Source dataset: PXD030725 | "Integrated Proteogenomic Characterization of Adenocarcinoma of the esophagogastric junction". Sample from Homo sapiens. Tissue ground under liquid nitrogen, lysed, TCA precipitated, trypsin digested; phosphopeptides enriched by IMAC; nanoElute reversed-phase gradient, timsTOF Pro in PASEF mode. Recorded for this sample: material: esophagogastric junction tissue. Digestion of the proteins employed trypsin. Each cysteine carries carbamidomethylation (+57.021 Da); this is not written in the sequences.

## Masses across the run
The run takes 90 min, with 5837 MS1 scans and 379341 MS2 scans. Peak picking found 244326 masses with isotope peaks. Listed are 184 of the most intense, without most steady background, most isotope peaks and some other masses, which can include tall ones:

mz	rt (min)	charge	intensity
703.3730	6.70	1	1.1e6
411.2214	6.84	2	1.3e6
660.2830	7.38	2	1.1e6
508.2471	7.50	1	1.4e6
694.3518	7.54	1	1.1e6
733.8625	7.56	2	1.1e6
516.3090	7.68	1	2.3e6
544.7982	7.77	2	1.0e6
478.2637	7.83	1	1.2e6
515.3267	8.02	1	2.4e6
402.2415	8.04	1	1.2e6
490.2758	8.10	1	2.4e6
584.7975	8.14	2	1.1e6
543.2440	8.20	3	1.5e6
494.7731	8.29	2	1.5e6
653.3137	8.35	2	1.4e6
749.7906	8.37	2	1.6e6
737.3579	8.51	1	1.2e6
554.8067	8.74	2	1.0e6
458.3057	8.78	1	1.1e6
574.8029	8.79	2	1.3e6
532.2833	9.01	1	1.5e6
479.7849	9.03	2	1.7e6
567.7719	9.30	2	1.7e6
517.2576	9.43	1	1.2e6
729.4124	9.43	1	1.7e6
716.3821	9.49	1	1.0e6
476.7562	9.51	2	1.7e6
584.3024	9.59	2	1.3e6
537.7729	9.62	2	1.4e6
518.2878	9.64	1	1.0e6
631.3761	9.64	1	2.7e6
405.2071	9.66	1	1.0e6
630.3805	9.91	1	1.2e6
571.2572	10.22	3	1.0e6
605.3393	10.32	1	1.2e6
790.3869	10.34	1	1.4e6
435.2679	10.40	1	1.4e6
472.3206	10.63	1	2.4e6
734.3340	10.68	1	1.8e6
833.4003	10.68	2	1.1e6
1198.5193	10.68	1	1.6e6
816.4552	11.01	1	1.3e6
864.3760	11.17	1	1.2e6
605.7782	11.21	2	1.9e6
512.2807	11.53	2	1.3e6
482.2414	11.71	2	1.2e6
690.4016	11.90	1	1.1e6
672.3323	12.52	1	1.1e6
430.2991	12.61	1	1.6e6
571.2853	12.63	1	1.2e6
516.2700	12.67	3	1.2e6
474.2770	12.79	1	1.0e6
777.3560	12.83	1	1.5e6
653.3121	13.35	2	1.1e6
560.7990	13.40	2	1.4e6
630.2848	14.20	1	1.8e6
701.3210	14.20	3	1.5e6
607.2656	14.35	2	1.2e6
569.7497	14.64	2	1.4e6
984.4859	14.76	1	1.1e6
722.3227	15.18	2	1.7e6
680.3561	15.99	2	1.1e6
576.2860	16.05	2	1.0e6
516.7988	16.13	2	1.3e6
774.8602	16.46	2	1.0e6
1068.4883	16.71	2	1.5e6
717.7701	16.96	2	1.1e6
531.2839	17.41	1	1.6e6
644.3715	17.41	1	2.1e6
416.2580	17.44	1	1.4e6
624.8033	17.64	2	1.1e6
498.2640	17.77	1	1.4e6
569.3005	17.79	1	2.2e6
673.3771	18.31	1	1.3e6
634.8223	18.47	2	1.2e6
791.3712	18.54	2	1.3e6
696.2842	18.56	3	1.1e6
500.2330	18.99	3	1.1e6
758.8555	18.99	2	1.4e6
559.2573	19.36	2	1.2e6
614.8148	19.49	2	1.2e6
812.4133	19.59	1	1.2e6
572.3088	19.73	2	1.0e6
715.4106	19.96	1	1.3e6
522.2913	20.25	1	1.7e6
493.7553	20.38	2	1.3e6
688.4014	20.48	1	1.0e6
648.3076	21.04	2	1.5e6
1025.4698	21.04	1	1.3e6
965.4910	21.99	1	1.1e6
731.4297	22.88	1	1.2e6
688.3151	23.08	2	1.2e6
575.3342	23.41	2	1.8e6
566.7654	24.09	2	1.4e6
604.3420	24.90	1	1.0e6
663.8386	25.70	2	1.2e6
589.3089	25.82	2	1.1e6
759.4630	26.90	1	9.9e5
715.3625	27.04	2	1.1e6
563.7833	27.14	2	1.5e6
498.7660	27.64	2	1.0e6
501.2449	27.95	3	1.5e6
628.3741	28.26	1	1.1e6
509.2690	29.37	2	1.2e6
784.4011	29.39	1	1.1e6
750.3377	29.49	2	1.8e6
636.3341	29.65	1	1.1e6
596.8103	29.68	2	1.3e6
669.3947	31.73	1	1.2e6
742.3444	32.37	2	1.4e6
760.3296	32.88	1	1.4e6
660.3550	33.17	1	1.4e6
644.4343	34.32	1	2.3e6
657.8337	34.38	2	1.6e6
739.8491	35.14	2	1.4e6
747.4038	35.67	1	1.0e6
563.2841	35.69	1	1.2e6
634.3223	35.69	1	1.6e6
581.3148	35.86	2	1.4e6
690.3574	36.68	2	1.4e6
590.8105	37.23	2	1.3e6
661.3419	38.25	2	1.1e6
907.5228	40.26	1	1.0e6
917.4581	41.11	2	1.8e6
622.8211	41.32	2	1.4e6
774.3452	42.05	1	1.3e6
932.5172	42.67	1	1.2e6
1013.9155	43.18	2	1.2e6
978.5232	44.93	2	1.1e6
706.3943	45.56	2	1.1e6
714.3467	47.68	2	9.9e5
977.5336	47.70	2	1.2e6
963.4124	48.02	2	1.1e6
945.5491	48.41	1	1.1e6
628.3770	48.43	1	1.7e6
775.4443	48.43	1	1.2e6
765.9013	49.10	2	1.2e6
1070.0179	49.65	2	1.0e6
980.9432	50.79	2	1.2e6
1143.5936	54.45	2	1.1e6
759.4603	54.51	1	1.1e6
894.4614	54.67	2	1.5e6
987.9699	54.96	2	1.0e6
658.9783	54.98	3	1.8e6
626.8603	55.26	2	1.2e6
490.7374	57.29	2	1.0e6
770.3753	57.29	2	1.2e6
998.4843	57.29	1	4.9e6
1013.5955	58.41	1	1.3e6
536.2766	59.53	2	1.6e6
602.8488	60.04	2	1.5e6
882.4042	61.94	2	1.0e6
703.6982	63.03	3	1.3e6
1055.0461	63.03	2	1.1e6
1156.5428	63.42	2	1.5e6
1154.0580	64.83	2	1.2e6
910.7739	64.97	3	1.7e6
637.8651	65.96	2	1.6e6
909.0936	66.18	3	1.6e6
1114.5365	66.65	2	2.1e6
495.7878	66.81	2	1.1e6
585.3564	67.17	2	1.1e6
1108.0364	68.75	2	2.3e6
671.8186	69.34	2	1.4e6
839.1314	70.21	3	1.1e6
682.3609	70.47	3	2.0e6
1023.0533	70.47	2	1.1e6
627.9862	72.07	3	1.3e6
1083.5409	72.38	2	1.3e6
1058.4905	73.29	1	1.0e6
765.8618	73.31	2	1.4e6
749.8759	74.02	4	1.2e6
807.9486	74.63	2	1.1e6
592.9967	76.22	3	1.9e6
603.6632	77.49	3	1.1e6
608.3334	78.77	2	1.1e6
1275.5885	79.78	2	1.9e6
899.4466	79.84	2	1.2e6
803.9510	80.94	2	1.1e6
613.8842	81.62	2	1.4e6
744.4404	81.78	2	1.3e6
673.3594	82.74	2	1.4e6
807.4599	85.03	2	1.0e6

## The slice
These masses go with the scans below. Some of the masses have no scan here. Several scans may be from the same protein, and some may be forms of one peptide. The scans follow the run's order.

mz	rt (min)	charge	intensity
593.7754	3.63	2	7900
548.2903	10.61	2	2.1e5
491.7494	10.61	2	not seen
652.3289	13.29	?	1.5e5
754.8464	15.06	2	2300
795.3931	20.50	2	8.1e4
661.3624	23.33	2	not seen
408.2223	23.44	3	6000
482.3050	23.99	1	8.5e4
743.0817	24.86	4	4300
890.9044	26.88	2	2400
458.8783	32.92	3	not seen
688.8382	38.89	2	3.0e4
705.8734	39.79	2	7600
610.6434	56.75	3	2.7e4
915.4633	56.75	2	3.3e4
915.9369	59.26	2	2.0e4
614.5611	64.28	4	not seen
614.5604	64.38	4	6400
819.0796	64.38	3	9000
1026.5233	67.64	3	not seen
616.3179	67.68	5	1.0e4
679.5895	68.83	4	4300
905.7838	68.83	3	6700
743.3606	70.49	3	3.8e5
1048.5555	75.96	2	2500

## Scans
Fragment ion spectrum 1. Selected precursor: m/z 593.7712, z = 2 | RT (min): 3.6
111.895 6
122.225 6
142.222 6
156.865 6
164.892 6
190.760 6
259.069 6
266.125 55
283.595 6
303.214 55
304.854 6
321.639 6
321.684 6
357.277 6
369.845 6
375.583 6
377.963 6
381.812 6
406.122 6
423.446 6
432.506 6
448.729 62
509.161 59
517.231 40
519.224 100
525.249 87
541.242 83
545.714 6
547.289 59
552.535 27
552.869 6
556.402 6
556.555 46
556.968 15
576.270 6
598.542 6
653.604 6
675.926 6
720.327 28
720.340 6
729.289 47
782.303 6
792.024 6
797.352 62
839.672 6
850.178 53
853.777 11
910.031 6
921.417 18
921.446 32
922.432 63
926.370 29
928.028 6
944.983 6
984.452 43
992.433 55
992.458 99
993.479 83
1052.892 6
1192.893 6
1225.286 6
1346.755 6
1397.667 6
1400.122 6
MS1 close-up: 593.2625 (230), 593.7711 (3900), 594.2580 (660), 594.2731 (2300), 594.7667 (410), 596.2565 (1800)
Ion assignments: 303.214 -> y2 +KR, 547.289 -> y4 +N[Deamidated]E, 921.417 -> y8, 992.458 -> y9 +A, 266.125 -> b3 +GHA, 525.249 -> b6 +GTT
Peptide call: GHAGTTDN[Deamidated]EKR
Probability: 85%
Close rivals: anything else (15%)
Source protein: Myosin light chain kinase, smooth muscle (MYLK, Q15746)

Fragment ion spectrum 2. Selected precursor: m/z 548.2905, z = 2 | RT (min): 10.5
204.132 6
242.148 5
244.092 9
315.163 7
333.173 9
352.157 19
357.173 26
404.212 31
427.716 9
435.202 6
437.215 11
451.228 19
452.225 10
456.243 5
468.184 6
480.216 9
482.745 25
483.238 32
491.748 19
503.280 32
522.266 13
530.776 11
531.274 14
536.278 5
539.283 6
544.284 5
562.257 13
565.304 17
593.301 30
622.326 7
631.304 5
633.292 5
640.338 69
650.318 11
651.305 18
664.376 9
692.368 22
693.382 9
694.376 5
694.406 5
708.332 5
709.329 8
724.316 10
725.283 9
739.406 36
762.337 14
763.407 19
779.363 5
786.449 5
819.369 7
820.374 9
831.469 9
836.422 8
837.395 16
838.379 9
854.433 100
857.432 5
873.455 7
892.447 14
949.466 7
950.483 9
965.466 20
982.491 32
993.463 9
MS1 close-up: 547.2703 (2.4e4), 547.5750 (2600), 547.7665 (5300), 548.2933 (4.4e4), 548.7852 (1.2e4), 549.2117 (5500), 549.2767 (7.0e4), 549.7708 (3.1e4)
Ion assignments: 204.132 -> y2 +GK, 333.173 -> y3 +E, 404.212 -> y4 +A, 503.280 -> y5 +V, 640.338 -> y6 +H, 739.406 -> y7 +V, 854.433 -> y8 +D, 427.716 -> y8 2+, 982.491 -> y9 +Q, 491.748 -> y9 2+, 242.148 -> b2 +LQ, 357.173 -> b3 +D, 456.243 -> b4 +V, 593.301 -> b5 +H, 692.368 -> b6 +V, 763.407 -> b7 +A, 892.447 -> b8 +E, 949.466 -> b9 +G, 315.163 -> y3-H2O, 622.326 -> y6-H2O, 836.422 -> y8-H2O, 965.466 -> y9-NH3, 482.745 -> y9-H2O 2+, 483.238 -> y9-NH3 2+, 565.304 -> a5, 664.376 -> a6, 539.283 -> p-H2O 2+, 244.092 -> int(QD), 352.157 -> int(DVH), 437.215 -> int(HVAE), 451.228 -> int(DVHV), 480.216 -> int(QDVH)
Peptide call: LQDVHVAEGK
Probability: 99%
Close rivals: n/a
Source protein: Myosin light chain kinase, smooth muscle (MYLK, Q15746)

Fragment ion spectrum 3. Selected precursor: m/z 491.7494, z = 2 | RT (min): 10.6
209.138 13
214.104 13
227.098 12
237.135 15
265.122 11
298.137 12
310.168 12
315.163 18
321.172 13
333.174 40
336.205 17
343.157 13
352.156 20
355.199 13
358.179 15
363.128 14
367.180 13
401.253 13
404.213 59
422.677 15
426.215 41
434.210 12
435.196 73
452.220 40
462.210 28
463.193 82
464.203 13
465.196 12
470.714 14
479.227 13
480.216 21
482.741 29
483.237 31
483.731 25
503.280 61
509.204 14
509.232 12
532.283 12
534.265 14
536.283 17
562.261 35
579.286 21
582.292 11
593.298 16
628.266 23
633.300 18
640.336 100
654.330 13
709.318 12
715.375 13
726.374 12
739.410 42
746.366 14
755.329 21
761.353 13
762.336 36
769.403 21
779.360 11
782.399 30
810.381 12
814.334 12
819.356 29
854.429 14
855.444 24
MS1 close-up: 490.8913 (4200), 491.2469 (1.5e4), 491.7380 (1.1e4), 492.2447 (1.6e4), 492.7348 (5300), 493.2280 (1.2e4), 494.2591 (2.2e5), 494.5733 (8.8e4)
Relative to scan 2, the neutral mass is about 113.08 Da lighter. The peaks in common include scan 2's y3, y4, y5, y6, y7 and y8. Shifted by that mass: that scan's b4 to 343.157 (b3 here), b5 to 480.216 (b4 here), b6 to 579.286 (b5 here), b8 to 779.360 (b7 here).
Ion assignments: 333.174 -> y3 +EGK, 404.213 -> y4 +A, 503.280 -> y5 +V, 640.336 -> y6 +H, 739.410 -> y7 +V, 854.429 -> y8 +D, 343.157 -> b3 +QDV, 480.216 -> b4 +H, 579.286 -> b5 +V, 779.360 -> b7 +AE, 462.210 -> b4-H2O, 463.193 -> b4-NH3, 562.261 -> b5-NH3, 633.300 -> b6-NH3, 761.353 -> b7-H2O, 762.336 -> b7-NH3, 819.356 -> b8-NH3, 315.163 -> a3, 452.220 -> a4, 482.741 -> p-H2O 2+, 483.237 -> p-NH3 2+, 209.138 -> int(VH-CO), 237.135 -> int(VH), 352.156 -> int(DVH)
Peptide call: QDVHVAEGK
Probability: 99%
Close rivals: n/a
Source protein: Myosin light chain kinase, smooth muscle (MYLK, Q15746)

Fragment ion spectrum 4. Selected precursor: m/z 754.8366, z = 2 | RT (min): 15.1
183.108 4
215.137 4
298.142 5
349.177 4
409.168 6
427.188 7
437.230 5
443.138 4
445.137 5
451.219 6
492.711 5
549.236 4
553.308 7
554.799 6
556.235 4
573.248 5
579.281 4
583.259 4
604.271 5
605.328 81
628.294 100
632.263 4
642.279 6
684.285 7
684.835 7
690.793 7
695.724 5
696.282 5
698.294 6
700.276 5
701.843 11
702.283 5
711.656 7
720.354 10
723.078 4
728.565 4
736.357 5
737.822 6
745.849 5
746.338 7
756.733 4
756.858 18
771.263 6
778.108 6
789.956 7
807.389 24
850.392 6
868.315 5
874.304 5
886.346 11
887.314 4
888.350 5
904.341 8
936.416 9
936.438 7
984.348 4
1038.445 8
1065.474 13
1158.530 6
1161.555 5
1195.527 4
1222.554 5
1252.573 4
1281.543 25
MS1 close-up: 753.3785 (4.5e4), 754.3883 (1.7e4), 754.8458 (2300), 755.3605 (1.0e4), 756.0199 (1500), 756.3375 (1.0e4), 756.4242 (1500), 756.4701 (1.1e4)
Ion assignments: 605.328 -> y5, 720.354 -> y6 +D, 807.389 -> y7 +S, 936.438 -> y8 +E, 1065.474 -> y9 +E, 1281.543 -> y11 +SE, 698.294 -> y12 2+ +N, 573.248 -> b5, 702.283 -> b6 +E, 904.341 -> b8 +SD, 632.263 -> y11-H2O 2+, 298.142 -> b3-NH3, 427.188 -> b4-NH3, 556.235 -> b5-NH3, 684.285 -> b6-H2O, 886.346 -> b8-H2O, 887.314 -> b8-NH3, 745.849 -> p-H2O 2+, 746.338 -> p-NH3 2+
Peptide call: LNSEEESDPPTYK
Probability: 99%
Close rivals: n/a
Source protein: Vigilin (HDLBP, Q00341)

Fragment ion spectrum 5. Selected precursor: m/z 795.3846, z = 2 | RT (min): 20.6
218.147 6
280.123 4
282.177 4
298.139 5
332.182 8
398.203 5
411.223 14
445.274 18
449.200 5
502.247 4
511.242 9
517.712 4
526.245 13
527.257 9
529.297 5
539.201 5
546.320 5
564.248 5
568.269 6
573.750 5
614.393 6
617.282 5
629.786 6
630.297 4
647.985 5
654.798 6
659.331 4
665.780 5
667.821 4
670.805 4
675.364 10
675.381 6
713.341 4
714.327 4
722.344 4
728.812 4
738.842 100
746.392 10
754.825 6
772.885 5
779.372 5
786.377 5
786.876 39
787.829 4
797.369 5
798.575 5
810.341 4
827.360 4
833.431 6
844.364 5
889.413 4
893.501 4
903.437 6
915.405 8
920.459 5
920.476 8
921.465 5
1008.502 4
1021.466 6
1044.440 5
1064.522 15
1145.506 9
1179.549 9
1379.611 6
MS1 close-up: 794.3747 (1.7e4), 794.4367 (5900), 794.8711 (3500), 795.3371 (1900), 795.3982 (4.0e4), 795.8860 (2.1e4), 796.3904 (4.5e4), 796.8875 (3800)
Ion assignments: 218.147 -> y2 +AK, 445.274 -> y4 +LN, 546.320 -> y5 +T, 675.364 -> y6 +E, 746.392 -> y7 +A, 833.431 -> y8 +S, 920.476 -> y9 +S, 1064.522 -> y11 +GS, 1179.549 -> y12 +N[Deamidated], 654.798 -> y13 2+ +E, 1379.611 -> y14 +A, 738.842 -> y15 2+ +P, 282.177 -> b3 +LPA, 411.223 -> b4 +E, 526.245 -> b5 +N[Deamidated], 844.364 -> b9, 915.405 -> b10 +A, 1044.440 -> b11 +E, 1145.506 -> b12 +T, 529.297 -> y5-NH3, 903.437 -> y9-NH3, 786.377 -> p-H2O 2+, 786.876 -> p-NH3 2+, 298.139 -> int(PAE)
Peptide call: LPAEN[Deamidated]GSSSAETLNAK
Probability: 99%
Close rivals: n/a
Source protein: Myosin light chain kinase, smooth muscle (MYLK, Q15746)

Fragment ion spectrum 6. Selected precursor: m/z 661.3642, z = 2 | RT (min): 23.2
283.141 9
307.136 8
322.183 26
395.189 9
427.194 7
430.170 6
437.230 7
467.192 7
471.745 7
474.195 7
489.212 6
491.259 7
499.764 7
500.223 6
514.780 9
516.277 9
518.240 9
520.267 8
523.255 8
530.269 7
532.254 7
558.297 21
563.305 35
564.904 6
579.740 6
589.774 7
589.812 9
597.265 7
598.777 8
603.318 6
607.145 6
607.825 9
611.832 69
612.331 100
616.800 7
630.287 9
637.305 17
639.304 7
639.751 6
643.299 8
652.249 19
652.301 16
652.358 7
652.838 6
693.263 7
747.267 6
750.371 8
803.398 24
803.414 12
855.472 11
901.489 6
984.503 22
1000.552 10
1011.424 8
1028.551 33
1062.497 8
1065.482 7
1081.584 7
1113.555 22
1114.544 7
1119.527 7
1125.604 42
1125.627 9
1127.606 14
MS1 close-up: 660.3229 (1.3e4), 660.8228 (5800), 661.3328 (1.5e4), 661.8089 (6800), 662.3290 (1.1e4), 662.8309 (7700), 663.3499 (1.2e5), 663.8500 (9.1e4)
Ion assignments: 322.183 -> y2 +FR, 803.398 -> y7, 1028.551 -> y9 +PK, 514.780 -> y9 2+, 1125.604 -> y10 +P, 563.305 -> y10 2+, 611.832 -> y11 2+ +P, 1000.552 -> b10, 603.318 -> y11-NH3 2+, 652.358 -> p-H2O 2+, 612.331 -> y11 2+ M+1
Peptide call: VPPPKPATPDFR
Probability: 90%
Close rivals: n/a
Source protein: Myosin light chain kinase, smooth muscle (MYLK, Q15746)

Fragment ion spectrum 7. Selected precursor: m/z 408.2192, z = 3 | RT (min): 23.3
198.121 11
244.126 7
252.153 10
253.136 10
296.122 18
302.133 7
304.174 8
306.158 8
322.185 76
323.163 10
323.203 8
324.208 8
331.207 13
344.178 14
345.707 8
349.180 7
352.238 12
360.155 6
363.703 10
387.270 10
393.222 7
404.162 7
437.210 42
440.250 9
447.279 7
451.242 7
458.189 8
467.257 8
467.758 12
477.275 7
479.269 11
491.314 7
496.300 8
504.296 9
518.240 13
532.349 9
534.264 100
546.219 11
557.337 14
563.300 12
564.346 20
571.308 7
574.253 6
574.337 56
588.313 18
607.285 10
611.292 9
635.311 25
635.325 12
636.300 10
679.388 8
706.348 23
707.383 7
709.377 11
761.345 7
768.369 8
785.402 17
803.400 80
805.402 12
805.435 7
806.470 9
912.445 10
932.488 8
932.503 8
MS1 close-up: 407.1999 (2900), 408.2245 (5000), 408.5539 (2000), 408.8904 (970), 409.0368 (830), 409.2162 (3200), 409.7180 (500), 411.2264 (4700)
Compared with scan 6, the neutral mass is about 99.08 Da lighter. The peaks in common include that scan's y2, y7 and y10 2+.
Ion assignments: 322.185 -> y2 +FR, 437.210 -> y3 +D, 534.264 -> y4 +P, 635.311 -> y5 +T, 706.348 -> y6 +A, 803.400 -> y7 +P, 563.300 -> y10 2+ +PPK, 451.242 -> b9 2+, 304.174 -> y2-H2O, 360.155 -> int(PDF)
Peptide call: PPPKPATPDFR
Probability: 99%
Close rivals: n/a
Source protein: Myosin light chain kinase, smooth muscle (MYLK, Q15746)

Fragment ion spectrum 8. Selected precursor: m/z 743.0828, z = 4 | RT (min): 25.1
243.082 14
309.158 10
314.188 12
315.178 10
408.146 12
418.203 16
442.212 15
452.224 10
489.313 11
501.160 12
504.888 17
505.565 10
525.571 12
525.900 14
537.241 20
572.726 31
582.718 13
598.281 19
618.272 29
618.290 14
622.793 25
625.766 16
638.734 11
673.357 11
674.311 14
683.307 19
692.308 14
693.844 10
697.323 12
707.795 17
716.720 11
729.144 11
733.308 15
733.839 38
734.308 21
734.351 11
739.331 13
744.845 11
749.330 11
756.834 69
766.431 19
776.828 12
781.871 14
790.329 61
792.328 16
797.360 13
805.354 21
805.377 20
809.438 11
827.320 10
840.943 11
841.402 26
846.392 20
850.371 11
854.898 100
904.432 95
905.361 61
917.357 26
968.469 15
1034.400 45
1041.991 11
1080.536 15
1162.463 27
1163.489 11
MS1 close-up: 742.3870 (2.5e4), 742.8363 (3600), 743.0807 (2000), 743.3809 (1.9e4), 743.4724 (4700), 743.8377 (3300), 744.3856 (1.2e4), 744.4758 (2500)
Ion assignments: 418.203 -> y4, 618.290 -> y6 +EA, 733.308 -> y7 +D, 790.329 -> y8 +G, 905.361 -> y9 +N[Deamidated], 1034.400 -> y10 +E, 1162.463 -> y11 +Q, 598.281 -> b10 2+, 692.308 -> b12 2+ +ST, 756.834 -> b13 2+ +E, 504.888 -> b13 3+, 805.377 -> b14 2+ +P, 537.241 -> b14 3+, 854.898 -> b15 2+ +V, 904.432 -> b16 2+ +V, 968.469 -> b17 2+ +Q, 572.726 -> y11-H2O 2+, 683.307 -> b12-H2O 2+, 846.392 -> b15-NH3 2+
Peptide call: FPDREENAVHSTEPVVQEN[Deamidated]GDEAGEGR
Probability: 90%
Close rivals: n/a
Source protein: Vigilin (HDLBP, Q00341)

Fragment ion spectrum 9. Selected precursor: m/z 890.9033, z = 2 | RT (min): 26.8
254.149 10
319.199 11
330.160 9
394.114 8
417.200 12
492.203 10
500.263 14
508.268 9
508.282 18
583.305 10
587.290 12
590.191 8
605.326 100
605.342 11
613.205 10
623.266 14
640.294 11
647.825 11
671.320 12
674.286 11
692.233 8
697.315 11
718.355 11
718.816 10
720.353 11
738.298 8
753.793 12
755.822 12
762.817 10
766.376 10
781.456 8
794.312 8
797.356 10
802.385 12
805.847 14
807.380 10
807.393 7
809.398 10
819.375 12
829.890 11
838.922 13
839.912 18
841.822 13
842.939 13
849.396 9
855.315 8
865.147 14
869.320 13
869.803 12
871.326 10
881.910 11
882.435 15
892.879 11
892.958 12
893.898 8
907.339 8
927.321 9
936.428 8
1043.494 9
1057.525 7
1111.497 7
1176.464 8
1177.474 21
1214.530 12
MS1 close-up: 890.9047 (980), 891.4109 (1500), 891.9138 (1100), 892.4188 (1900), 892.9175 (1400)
Compared with scan 4, this peptide measures about 272.13 Da heavier. The peaks in common include that scan's y5, y6, y7 and y8. Shifted by that mass: scan 4's b8 to 1176.464 (b11 here).
Ion assignments: 508.282 -> y4, 605.326 -> y5 +P, 720.353 -> y6 +D, 807.393 -> y7 +S, 936.428 -> y8 +E, 805.847 -> y14 2+, 500.263 -> b5, 587.290 -> b6 +S, 1176.464 -> b11, 1177.474 -> y10-NH3, 797.356 -> y14-NH3 2+, 254.149 -> b3-H2O, 881.910 -> p-H2O 2+
Peptide call: VATLN[Deamidated]SEEESDPPTYK
Probability: 85%
Close rivals: anything else (15%)
Source protein: Vigilin (HDLBP, Q00341)

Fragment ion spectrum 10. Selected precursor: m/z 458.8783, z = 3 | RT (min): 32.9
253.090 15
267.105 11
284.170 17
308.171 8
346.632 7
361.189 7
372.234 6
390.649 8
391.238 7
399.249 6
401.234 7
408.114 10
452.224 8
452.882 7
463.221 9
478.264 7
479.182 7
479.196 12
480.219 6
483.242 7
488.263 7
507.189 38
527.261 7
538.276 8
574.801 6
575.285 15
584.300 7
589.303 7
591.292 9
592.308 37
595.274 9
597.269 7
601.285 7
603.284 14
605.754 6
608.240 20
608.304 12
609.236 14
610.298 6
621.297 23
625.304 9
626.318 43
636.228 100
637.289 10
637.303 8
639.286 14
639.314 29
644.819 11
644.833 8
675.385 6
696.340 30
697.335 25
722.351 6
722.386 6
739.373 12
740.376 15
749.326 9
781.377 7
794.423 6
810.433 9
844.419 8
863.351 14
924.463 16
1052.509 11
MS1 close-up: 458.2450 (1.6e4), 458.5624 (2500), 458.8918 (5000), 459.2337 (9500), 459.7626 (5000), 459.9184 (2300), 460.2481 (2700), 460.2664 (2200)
Ion assignments: 284.170 -> y2 +HK, 626.318 -> y5 +NID, 408.114 -> b3 +M[Oxidation]D[Dehydrated]Y, 507.189 -> b4 +V, 636.228 -> b5 +E, 749.326 -> b6 +I, 863.351 -> b7 +N, 608.304 -> y5-H2O, 722.386 -> y6-NH3, 605.754 -> b10-H2O 2+, 479.196 -> a4, 452.882 -> p-H2O 3+, 480.219 -> int(NIDH)
Peptide call: M[Oxidation]D[Dehydrated]YVEINIDHK
Probability: 65%
Close rivals: M[Oxidation]DYVE[Dehydrated]INIDHK (10%); anything else (25%)
Same sequence; the site is what is uncertain.
Source protein: Vigilin (HDLBP, Q00341), if the peptide is right

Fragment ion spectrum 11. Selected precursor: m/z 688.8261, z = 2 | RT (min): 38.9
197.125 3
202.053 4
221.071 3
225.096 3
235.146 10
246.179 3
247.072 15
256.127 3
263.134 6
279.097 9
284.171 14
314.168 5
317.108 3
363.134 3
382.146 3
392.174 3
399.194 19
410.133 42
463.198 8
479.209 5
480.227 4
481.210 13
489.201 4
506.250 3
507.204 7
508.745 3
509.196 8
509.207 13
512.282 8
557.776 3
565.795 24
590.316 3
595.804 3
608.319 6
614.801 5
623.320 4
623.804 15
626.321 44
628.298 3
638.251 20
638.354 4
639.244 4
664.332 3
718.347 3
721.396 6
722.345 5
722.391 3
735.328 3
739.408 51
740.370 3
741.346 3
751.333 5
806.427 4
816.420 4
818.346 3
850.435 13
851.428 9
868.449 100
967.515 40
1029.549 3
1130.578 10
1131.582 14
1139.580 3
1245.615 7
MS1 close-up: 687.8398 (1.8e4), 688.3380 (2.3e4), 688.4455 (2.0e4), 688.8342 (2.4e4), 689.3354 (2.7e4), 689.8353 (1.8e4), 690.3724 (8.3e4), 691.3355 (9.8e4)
Ion assignments: 284.171 -> y2 +HK, 399.194 -> y3 +D, 512.282 -> y4 +I, 626.321 -> y5 +N, 739.408 -> y6 +I, 868.449 -> y7 +E, 967.515 -> y8 +V, 1130.578 -> y9 +Y, 565.795 -> y9 2+, 1245.615 -> y10 +D, 623.320 -> y10 2+, 247.072 -> b2 +MD, 410.133 -> b3 +Y, 509.207 -> b4 +V, 638.251 -> b5 +E, 751.333 -> b6 +I, 608.319 -> y5-H2O, 721.396 -> y6-H2O, 722.391 -> y6-NH3, 850.435 -> y7-H2O, 851.428 -> y7-NH3, 614.801 -> y10-NH3 2+, 382.146 -> a3, 481.210 -> a4, 279.097 -> int(DY), 507.204 -> int(DYVE), 1131.582 -> y9 M+1
Peptide call: MDYVEINIDHK
Probability: 99%
Close rivals: n/a
Source protein: Vigilin (HDLBP, Q00341)

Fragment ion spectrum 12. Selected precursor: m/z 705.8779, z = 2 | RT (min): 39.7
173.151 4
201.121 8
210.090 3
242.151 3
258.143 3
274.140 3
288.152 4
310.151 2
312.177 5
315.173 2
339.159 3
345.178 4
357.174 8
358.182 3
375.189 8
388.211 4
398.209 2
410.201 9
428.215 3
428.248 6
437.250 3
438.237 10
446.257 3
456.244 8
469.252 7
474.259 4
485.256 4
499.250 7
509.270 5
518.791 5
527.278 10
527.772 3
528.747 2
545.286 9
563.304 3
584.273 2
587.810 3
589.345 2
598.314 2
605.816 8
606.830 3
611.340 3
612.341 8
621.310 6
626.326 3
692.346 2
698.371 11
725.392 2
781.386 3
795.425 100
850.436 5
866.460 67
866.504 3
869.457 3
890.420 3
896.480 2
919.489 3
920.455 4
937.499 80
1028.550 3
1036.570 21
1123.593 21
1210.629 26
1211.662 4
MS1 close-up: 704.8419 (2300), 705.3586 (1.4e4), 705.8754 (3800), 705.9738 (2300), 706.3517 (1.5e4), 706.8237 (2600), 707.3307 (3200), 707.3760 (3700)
Ion assignments: 312.177 -> y2 +HR, 611.340 -> y4 +WL, 698.371 -> y5 +S, 795.425 -> y6 +P, 398.209 -> y6 2+, 866.460 -> y7 +A, 937.499 -> y8 +A, 469.252 -> y8 2+, 1036.570 -> y9 +V, 518.791 -> y9 2+, 1123.593 -> y10 +S, 1210.629 -> y11 +S, 605.816 -> y11 2+, 201.121 -> b2 +TV, 288.152 -> b3 +S, 375.189 -> b4 +S, 474.259 -> b5 +V, 545.286 -> b6 +A, 919.489 -> y8-H2O, 357.174 -> b4-H2O, 456.244 -> b5-H2O, 527.278 -> b6-H2O, 598.314 -> b7-H2O, 446.257 -> a5, 242.151 -> int(VAA), 258.143 -> int(SVA), 274.140 -> int(VSS), 345.178 -> int(SSVA), 621.310 -> int(PSWLH)
Peptide call: TVSSVAAPSWLHR
Probability: 99%
Close rivals: n/a
Source protein: Vigilin (HDLBP, Q00341)

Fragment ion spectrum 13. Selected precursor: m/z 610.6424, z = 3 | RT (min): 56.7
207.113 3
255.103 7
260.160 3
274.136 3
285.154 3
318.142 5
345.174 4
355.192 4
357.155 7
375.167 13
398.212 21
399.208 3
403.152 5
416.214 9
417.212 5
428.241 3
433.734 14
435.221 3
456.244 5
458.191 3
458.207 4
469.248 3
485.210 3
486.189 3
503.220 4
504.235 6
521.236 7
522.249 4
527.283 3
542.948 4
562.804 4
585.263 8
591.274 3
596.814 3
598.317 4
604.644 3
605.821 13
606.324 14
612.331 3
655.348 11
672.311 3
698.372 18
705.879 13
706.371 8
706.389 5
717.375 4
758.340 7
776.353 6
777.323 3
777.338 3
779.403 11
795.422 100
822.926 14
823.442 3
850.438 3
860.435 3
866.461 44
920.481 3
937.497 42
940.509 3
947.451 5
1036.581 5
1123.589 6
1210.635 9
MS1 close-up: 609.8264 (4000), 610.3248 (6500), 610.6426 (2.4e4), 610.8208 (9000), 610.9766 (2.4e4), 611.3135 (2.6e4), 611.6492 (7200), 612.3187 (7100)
Relative to scan 12, this peptide measures about 419.16 Da heavier. Recurring here: that scan's y6 2+, y7, y8, y8 2+, y9, y10, y11 and y11 2+.
Ion assignments: 698.372 -> y5, 795.422 -> y6 +P, 398.212 -> y6 2+, 866.461 -> y7 +A, 433.734 -> y7 2+, 937.497 -> y8 +A, 469.248 -> y8 2+, 1036.581 -> y9 +V, 1123.589 -> y10 +S, 1210.635 -> y11 +S, 605.821 -> y11 2+, 655.348 -> y12 2+ +V, 705.879 -> y13 2+ +T, 779.403 -> y14 2+ +F, 822.926 -> y15 2+ +S, 521.236 -> b5, 920.481 -> y8-NH3, 596.814 -> y11-H2O 2+, 503.220 -> b5-H2O, 776.353 -> b8-H2O, 777.338 -> b8-NH3, 947.451 -> b10-NH3, 604.644 -> p-H2O 3+, 274.136 -> int(VSS), 345.174 -> int(SSVA), 435.221 -> int(SFTV), 606.324 -> y11 2+ M+1
Peptide call: ANSFTVSSVAAPSWLHR
Probability: 99%
Close rivals: n/a
Source protein: Vigilin (HDLBP, Q00341)

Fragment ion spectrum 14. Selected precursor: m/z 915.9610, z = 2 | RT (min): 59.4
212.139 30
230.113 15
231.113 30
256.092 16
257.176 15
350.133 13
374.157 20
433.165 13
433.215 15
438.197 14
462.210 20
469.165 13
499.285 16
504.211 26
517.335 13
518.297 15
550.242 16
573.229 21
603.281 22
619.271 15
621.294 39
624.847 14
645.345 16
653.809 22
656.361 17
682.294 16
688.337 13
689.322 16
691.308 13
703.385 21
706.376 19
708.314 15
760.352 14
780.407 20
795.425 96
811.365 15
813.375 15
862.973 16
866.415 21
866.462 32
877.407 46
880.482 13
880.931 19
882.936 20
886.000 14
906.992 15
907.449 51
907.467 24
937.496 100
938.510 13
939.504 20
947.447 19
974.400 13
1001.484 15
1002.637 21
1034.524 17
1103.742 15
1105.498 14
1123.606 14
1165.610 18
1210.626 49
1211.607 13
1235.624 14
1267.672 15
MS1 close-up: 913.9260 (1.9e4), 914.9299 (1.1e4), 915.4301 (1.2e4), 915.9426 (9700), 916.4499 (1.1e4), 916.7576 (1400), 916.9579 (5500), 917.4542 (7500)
Relative to scan 13, this peptide measures about 1.00 Da heavier. Shared peaks include that scan's y6, y7, y8, y10 and y11.
Ion assignments: 795.425 -> y6, 866.462 -> y7 +A, 937.496 -> y8 +A, 1123.606 -> y10 +SV, 1210.626 -> y11 +S, 621.294 -> b6, 708.314 -> b7 +S, 256.092 -> b3-H2O, 504.211 -> b5-H2O, 603.281 -> b6-H2O, 877.407 -> b9-NH3, 947.447 -> b10-H2O, 907.449 -> p-NH3 2+, 350.133 -> int(N[Deamidated]SF)
Peptide call: AN[Deamidated]SFTVSSVAAPSWLHR
Probability: 65%
Close rivals: anything else (35%)
Source protein: Vigilin (HDLBP, Q00341), if the peptide is right

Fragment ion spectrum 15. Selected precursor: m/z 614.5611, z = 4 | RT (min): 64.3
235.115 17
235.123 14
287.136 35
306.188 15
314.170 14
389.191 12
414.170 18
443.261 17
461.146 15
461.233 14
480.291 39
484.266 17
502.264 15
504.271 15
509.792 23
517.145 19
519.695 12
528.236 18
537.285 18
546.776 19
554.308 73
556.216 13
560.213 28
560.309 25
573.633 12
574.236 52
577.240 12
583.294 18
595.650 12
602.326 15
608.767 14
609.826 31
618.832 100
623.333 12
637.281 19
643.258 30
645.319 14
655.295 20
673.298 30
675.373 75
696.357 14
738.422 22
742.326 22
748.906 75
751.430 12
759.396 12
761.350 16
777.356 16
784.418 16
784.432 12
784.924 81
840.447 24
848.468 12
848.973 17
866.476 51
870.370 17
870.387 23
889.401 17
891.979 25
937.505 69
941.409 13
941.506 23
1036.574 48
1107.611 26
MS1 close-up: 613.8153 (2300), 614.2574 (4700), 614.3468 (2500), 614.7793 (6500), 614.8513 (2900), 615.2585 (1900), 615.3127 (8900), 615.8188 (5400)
Ion assignments: 480.291 -> y4, 866.476 -> y7 +EEK, 937.505 -> y8 +A, 1036.574 -> y9 +V, 1107.611 -> y10 +A, 554.308 -> y10 2+, 618.832 -> y11 2+ +E, 675.373 -> y12 2+ +L, 748.906 -> y13 2+ +F, 784.432 -> y14 2+ +A, 848.468 -> y15 2+ +Q, 891.979 -> y16 2+ +S, 941.506 -> y17 2+ +V, 574.236 -> b5, 673.298 -> b6 +V, 509.792 -> y9-H2O 2+, 609.826 -> y11-H2O 2+, 556.216 -> b5-H2O, 655.295 -> b6-H2O, 742.326 -> b7-H2O, 870.387 -> b8-H2O, 941.409 -> b9-H2O, 287.136 -> int(SQA), 314.170 -> int(LEA), 848.973 -> y15 2+ M+1
Peptide call: LESEDVSQAFLEAVAEEKPHVK
Probability: 99%
Close rivals: n/a
Source protein: a variant or close relative of Myosin light chain kinase, smooth muscle (MYLK, Q15746)

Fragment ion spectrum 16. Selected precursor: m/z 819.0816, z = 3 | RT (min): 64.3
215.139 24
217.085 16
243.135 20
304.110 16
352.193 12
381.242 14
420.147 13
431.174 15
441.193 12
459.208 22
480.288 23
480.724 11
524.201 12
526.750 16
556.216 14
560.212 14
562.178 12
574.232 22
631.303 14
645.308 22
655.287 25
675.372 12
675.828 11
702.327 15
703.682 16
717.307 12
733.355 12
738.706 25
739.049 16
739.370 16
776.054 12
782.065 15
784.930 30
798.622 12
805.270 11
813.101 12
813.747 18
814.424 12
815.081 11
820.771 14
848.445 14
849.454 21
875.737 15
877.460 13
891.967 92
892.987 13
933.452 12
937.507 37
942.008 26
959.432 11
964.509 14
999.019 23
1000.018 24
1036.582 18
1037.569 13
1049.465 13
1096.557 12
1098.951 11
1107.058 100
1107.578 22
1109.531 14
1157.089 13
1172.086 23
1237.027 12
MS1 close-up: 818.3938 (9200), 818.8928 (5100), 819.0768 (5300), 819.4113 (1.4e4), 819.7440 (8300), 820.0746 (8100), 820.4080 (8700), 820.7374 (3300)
The same neutral mass as scan 15, at another charge and at about the same time. Recurring here: that scan's b5, y4, y8, y9, y12 2+ and y16 2+.
Ion assignments: 480.288 -> y4, 937.507 -> y8, 1036.582 -> y9 +V, 675.372 -> y12 2+ +LEA, 848.445 -> y15 2+ +QAF, 891.967 -> y16 2+ +S, 999.019 -> y18 2+ +DV, 1107.058 -> y20 2+ +SE, 243.135 -> b2 +LE, 459.208 -> b4 +SE, 574.232 -> b5 +D, 959.432 -> b9, 849.454 -> y7-NH3, 441.193 -> b4-H2O, 556.216 -> b5-H2O, 655.287 -> b6-H2O, 215.139 -> a2, 431.174 -> int(SEDV)
Peptide call: LESEDVSQAFLEAVAEEKPHVK
Probability: 90%
Close rivals: n/a
Source protein: a variant or close relative of Myosin light chain kinase, smooth muscle (MYLK, Q15746)

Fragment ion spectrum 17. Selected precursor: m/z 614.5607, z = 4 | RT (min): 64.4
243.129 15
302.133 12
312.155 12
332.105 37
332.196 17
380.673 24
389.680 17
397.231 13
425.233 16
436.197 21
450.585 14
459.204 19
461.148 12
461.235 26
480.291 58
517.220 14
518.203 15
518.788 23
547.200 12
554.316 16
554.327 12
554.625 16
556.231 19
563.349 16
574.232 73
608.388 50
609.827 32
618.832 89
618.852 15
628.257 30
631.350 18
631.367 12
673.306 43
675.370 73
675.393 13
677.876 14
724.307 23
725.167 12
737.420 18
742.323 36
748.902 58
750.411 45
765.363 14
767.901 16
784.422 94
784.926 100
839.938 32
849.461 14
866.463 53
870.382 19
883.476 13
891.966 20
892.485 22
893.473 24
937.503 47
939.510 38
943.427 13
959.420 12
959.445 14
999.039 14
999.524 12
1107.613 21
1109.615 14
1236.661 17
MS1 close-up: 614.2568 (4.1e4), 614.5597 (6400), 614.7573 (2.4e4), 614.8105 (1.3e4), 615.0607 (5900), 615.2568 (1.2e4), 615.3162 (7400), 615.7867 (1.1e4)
The same precursor as scan 15 and at about the same time. Shared peaks include that scan's y8, y10, y10 2+, y11 2+, y12 2+, y13 2+, y14 2+ and y16 2+.
Ion assignments: 480.291 -> y4, 608.388 -> y5 +K, 737.420 -> y6 +E, 866.463 -> y7 +E, 937.503 -> y8 +A, 518.788 -> y9 2+ +V, 1107.613 -> y10 +A, 554.316 -> y10 2+, 1236.661 -> y11 +E, 618.832 -> y11 2+, 675.370 -> y12 2+ +L, 450.585 -> y12 3+, 748.902 -> y13 2+ +F, 784.422 -> y14 2+ +A, 891.966 -> y16 2+ +SQ, 999.039 -> y18 2+ +DV, 243.129 -> b2 +LE, 459.204 -> b4 +SE, 574.232 -> b5 +D, 673.306 -> b6 +V, 959.420 -> b9 +SQA, 849.461 -> y7-NH3, 425.233 -> y7-NH3 2+, 609.827 -> y11-H2O 2+, 839.938 -> y15-NH3 2+, 883.476 -> y16-NH3 2+, 312.155 -> b3-H2O, 556.231 -> b5-H2O, 742.323 -> b7-H2O, 870.382 -> b8-H2O, 302.133 -> int(DVS), 332.105 -> int(SED), 332.196 -> int(AFL), 461.148 -> int(ESED), 461.235 -> int(AFLE), 784.926 -> y14 2+ M+1
Peptide call: LESEDVSQAFLEAVAEEKPHVK
Probability: 99%
Close rivals: n/a
Source protein: a variant or close relative of Myosin light chain kinase, smooth muscle (MYLK, Q15746)

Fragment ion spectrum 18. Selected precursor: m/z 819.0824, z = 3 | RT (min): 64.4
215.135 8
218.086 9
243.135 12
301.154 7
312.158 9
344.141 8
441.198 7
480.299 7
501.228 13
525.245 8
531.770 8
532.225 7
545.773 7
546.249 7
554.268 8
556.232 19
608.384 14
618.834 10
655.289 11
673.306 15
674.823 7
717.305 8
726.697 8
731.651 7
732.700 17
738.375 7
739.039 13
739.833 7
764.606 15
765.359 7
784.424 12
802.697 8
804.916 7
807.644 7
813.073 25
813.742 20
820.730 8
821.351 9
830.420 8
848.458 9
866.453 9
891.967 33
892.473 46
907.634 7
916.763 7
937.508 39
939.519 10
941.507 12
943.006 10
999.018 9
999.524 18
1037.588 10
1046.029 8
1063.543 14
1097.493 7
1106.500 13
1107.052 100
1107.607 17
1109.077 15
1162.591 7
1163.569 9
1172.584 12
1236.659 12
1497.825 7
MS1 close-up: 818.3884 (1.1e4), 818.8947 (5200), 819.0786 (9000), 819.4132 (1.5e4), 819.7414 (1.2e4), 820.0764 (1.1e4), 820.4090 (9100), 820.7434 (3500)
The same precursor as scan 16 and at about the same time. Recurring here: scan 16's b2, y4, y8, y15 2+, y16 2+, y18 2+ and y20 2+.
Ion assignments: 480.299 -> y4, 608.384 -> y5 +K, 937.508 -> y8 +AEE, 1107.607 -> y10 +AV, 1236.659 -> y11 +E, 618.834 -> y11 2+, 784.424 -> y14 2+ +AFL, 848.458 -> y15 2+ +Q, 891.967 -> y16 2+ +S, 941.507 -> y17 2+ +V, 999.018 -> y18 2+ +D, 1063.543 -> y19 2+ +E, 1107.052 -> y20 2+ +S, 738.375 -> y20 3+, 243.135 -> b2 +LE, 673.306 -> b6, 1106.500 -> b10, 1162.591 -> y21-H2O 2+, 312.158 -> b3-H2O, 441.198 -> b4-H2O, 556.232 -> b5-H2O, 655.289 -> b6-H2O, 813.073 -> p-H2O 3+, 892.473 -> y16 2+ M+1, 999.524 -> y18 2+ M+1
Peptide call: LESEDVSQAFLEAVAEEKPHVK
Probability: 99%
Close rivals: n/a
Source protein: a variant or close relative of Myosin light chain kinase, smooth muscle (MYLK, Q15746)

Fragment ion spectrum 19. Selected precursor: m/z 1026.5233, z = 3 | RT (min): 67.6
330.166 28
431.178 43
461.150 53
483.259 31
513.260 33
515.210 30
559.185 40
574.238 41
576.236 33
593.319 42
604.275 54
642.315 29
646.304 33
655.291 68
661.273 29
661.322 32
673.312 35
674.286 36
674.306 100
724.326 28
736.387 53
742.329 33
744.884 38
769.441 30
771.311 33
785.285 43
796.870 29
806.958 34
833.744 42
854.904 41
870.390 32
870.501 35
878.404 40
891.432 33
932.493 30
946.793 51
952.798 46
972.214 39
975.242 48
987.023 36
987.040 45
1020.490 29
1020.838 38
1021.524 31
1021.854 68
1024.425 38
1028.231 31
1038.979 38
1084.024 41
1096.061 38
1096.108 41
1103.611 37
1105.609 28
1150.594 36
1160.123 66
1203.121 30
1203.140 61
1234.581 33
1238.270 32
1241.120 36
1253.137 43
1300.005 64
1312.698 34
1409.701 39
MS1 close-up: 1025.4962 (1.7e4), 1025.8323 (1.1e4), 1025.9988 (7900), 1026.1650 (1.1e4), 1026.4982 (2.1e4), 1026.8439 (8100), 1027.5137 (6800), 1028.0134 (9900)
Relative to scan 15, this peptide measures about 622.33 Da heavier. Recurring here: scan 15's b5 and b6. Moved by the same mass, divided by the ion's charge: scan 15's y16 2+ to 1203.121 (y21 2+ here).
Ion assignments: 744.884 -> y12 2+, 1203.121 -> y21 2+, 330.166 -> b3 +LES, 574.238 -> b5 +ED, 673.312 -> b6 +V, 736.387 -> y12-NH3 2+, 1150.594 -> y20-H2O 2+, 1409.701 -> y25-NH3 2+, 655.291 -> b6-H2O, 742.329 -> b7-H2O, 870.390 -> b8-H2O, 1020.838 -> p-NH3 3+
Peptide call: LESEDVSQAFLEAVAEEKPHVKPYFSK
Probability: 60%
Close rivals: anything else (40%)
Source protein: a variant or close relative of Myosin light chain kinase, smooth muscle (MYLK, Q15746), if the peptide is right

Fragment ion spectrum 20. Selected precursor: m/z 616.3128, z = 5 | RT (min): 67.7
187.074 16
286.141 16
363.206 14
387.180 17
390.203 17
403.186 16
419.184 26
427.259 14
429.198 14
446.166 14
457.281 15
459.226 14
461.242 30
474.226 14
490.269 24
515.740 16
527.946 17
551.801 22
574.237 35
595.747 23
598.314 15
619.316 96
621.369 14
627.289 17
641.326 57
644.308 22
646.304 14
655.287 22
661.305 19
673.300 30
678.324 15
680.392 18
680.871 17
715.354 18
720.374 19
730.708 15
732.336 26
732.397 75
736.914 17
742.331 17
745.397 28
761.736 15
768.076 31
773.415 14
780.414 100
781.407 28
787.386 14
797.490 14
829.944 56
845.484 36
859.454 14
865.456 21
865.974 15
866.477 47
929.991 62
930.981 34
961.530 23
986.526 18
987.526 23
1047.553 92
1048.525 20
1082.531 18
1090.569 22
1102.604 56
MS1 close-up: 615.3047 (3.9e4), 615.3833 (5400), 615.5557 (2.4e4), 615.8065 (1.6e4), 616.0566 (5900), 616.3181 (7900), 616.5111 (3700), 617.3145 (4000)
Relative to scan 18, this peptide measures about 622.30 Da heavier. Recurring here: that scan's b6. Moved by the same mass, divided by the ion's charge: that scan's y4 to 1102.604 (y9 here), y11 2+ to 929.991 (y16 2+ here).
Ion assignments: 641.326 -> y5, 1102.604 -> y9, 551.801 -> y9 2+, 780.414 -> y13 2+, 829.944 -> y14 2+ +V, 865.456 -> y15 2+ +A, 929.991 -> y16 2+ +E, 986.526 -> y17 2+ +L, 773.415 -> y20 3+ +QAF, 574.237 -> b5, 673.300 -> b6 +V, 363.206 -> y3-H2O, 987.526 -> y8-H2O, 655.287 -> b6-H2O, 742.331 -> b7-H2O, 390.203 -> int(FLE), 429.198 -> int(VAEE)
Peptide call: LESEDVSQAFLEAVAEEKPHVKPYFSK
Probability: 90%
Close rivals: n/a
Source protein: a variant or close relative of Myosin light chain kinase, smooth muscle (MYLK, Q15746)

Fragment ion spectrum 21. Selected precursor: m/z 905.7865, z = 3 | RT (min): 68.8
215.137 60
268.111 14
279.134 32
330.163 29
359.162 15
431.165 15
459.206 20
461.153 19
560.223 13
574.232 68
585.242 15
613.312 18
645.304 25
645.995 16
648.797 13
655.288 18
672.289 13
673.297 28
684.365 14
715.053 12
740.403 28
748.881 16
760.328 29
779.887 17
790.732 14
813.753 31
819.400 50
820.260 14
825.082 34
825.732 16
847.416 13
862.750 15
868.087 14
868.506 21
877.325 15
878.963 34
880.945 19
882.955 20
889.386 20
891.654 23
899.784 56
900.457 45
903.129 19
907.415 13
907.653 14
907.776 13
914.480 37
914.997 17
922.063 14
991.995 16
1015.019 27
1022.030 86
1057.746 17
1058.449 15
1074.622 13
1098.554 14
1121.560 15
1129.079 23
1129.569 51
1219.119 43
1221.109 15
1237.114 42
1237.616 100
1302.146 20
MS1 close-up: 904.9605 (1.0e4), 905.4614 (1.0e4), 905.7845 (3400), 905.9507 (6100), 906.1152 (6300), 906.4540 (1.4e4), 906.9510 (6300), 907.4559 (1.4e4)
Against scan 18, this peptide measures about 260.11 Da heavier. Recurring here: scan 18's b6. Moved by the same mass, divided by the ion's charge: scan 18's y4 to 740.403 (y6 here), y5 to 868.506 (y7 here), y11 2+ to 748.881 (y13 2+ here), y14 2+ to 914.480 (y16 2+ here), y16 2+ to 1022.030 (y18 2+ here).
Ion assignments: 279.134 -> y2 +PY, 740.403 -> y6, 868.506 -> y7 +K, 684.365 -> y12 2+, 748.881 -> y13 2+ +E, 878.963 -> y15 2+ +FL, 914.480 -> y16 2+ +A, 1022.030 -> y18 2+ +SQ, 1129.079 -> y20 2+ +DV, 1237.114 -> y22 2+ +SE, 868.087 -> y23 3+ +E, 330.163 -> b3 +LES, 459.206 -> b4 +E, 574.232 -> b5 +D, 673.297 -> b6 +V, 760.328 -> b7 +S, 1219.119 -> b22 2+, 655.288 -> b6-H2O, 215.137 -> a2, 645.304 -> a6, 899.784 -> p-H2O 3+, 1237.616 -> y22 2+ M+1
Peptide call: LESEDVSQAFLEAVAEEKPHVKPY
Probability: 99%
Close rivals: n/a
Source protein: a variant or close relative of Myosin light chain kinase, smooth muscle (MYLK, Q15746)

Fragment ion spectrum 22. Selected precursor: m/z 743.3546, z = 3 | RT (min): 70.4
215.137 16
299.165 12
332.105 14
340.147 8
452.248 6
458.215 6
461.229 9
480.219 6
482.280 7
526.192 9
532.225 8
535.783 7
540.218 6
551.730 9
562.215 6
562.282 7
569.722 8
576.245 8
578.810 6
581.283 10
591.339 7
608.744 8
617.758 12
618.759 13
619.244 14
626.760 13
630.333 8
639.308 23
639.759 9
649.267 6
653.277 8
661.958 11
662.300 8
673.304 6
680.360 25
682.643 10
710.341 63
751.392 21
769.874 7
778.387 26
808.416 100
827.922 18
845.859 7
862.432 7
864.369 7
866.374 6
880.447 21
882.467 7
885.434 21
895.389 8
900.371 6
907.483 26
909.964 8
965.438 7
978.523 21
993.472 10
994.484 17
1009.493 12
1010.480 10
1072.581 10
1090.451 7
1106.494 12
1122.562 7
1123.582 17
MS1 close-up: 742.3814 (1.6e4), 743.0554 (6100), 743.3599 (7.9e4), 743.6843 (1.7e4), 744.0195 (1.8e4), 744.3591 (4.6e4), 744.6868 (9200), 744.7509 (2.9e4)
Against scan 17, this peptide measures about 227.17 Da lighter. Shared peaks include scan 17's b6. Moved by the same mass, divided by the ion's charge: that scan's y8 to 710.341 (y6 here), y10 to 880.447 (y8 here), y11 to 1009.493 (y9 here), y16 2+ to 778.387 (y14 2+ here), y18 2+ to 885.434 (y16 2+ here).
Ion assignments: 639.308 -> y5, 710.341 -> y6 +A, 880.447 -> y8 +AV, 1009.493 -> y9 +E, 778.387 -> y14 2+, 827.922 -> y15 2+ +V, 885.434 -> y16 2+ +D, 993.472 -> y18 2+ +SE, 673.304 -> b6, 1106.494 -> b10, 862.432 -> y8-H2O, 769.874 -> y14-NH3 2+, 215.137 -> a2, 332.105 -> int(SED)
Peptide call: LESEDVSQAFLEAVAEEKPH
Probability: 90%
Close rivals: n/a
Source protein: a variant or close relative of Myosin light chain kinase, smooth muscle (MYLK, Q15746)

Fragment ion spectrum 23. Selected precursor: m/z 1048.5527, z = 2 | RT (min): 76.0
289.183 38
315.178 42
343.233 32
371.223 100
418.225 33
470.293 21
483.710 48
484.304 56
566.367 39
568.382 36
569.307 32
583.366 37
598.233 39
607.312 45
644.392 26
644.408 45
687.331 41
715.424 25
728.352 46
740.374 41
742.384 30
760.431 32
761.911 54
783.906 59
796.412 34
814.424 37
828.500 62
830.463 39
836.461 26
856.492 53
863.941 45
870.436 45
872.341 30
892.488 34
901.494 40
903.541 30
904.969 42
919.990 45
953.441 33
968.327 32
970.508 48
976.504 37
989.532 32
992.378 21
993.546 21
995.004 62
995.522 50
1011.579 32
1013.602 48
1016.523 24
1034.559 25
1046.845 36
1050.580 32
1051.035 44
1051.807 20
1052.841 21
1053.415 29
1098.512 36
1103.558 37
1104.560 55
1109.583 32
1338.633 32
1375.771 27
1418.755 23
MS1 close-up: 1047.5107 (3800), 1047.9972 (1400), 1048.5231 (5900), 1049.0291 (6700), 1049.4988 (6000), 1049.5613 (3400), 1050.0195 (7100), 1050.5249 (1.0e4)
Ion assignments: 289.183 -> y3 +AAK, 418.225 -> y4 +E, 644.392 -> y6 +LL, 715.424 -> y7 +A, 830.463 -> y8 +D, 901.494 -> y9 +A, 1103.558 -> y11 +DS, 919.990 -> y17 2+, 970.508 -> y18 2+ +T, 371.223 -> b4, 470.293 -> b5 +V, 583.366 -> b6 +L, 856.492 -> b8 +CL, 993.546 -> b9 +H, 343.233 -> a4, 828.500 -> a8
Peptide call: VGTLVLCLHDSADALLEAAK
Probability: 95%
Close rivals: VGTLVLCLHSDADALLEAAK (5%)
Two adjacent residues could be the other way round.
Source protein: Ceramide synthase 6 (CERS6, Q6ZMG9)

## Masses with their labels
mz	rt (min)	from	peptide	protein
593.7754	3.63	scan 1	GHAGTTDN[Deamidated]EKR	MYLK
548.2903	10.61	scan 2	LQDVHVAEGK	MYLK
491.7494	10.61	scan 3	QDVHVAEGK	MYLK
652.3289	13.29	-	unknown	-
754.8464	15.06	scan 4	LNSEEESDPPTYK	HDLBP
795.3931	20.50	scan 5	LPAEN[Deamidated]GSSSAETLNAK	MYLK
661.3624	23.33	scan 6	VPPPKPATPDFR	MYLK
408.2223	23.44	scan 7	PPPKPATPDFR	MYLK
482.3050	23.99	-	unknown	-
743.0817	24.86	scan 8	FPDREENAVHSTEPVVQEN[Deamidated]GDEAGEGR	HDLBP
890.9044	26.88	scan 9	VATLN[Deamidated]SEEESDPPTYK	HDLBP
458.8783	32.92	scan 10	M[Oxidation]D[Dehydrated]YVEINIDHK (uncertain)	HDLBP, if the peptide is right
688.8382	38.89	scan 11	MDYVEINIDHK	HDLBP
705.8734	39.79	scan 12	TVSSVAAPSWLHR	HDLBP
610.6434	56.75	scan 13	ANSFTVSSVAAPSWLHR	HDLBP
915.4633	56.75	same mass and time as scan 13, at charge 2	ANSFTVSSVAAPSWLHR	HDLBP
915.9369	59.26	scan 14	AN[Deamidated]SFTVSSVAAPSWLHR (uncertain)	HDLBP, if the peptide is right
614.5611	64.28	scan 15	LESEDVSQAFLEAVAEEKPHVK	a variant or close relative of MYLK
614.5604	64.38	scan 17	LESEDVSQAFLEAVAEEKPHVK	a variant or close relative of MYLK
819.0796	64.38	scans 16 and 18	LESEDVSQAFLEAVAEEKPHVK	a variant or close relative of MYLK
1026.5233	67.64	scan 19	LESEDVSQAFLEAVAEEKPHVKPYFSK (uncertain)	a variant or close relative of MYLK, if the peptide is right
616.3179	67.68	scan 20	LESEDVSQAFLEAVAEEKPHVKPYFSK	a variant or close relative of MYLK
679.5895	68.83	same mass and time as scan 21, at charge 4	LESEDVSQAFLEAVAEEKPHVKPY	a variant or close relative of MYLK
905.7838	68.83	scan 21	LESEDVSQAFLEAVAEEKPHVKPY	a variant or close relative of MYLK
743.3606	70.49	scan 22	LESEDVSQAFLEAVAEEKPH	a variant or close relative of MYLK
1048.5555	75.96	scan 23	VGTLVLCLHDSADALLEAAK	CERS6

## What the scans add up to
- Scans 1, 2, 3, 5, 6, 7, 15, 16, 17, 18, 20, 21 and 22: 10 peptides of Myosin light chain kinase, smooth muscle (MYLK, Q15746) or of its close relatives. Scan 19 may belong here too.
- Scans 4, 8, 9, 11, 12 and 13: 6 peptides of Vigilin (HDLBP, Q00341). These scans cover residues 26-41, 361-377, 435-445 and 909-935 of its 1268 residues. Scans 10 and 14 may belong here too.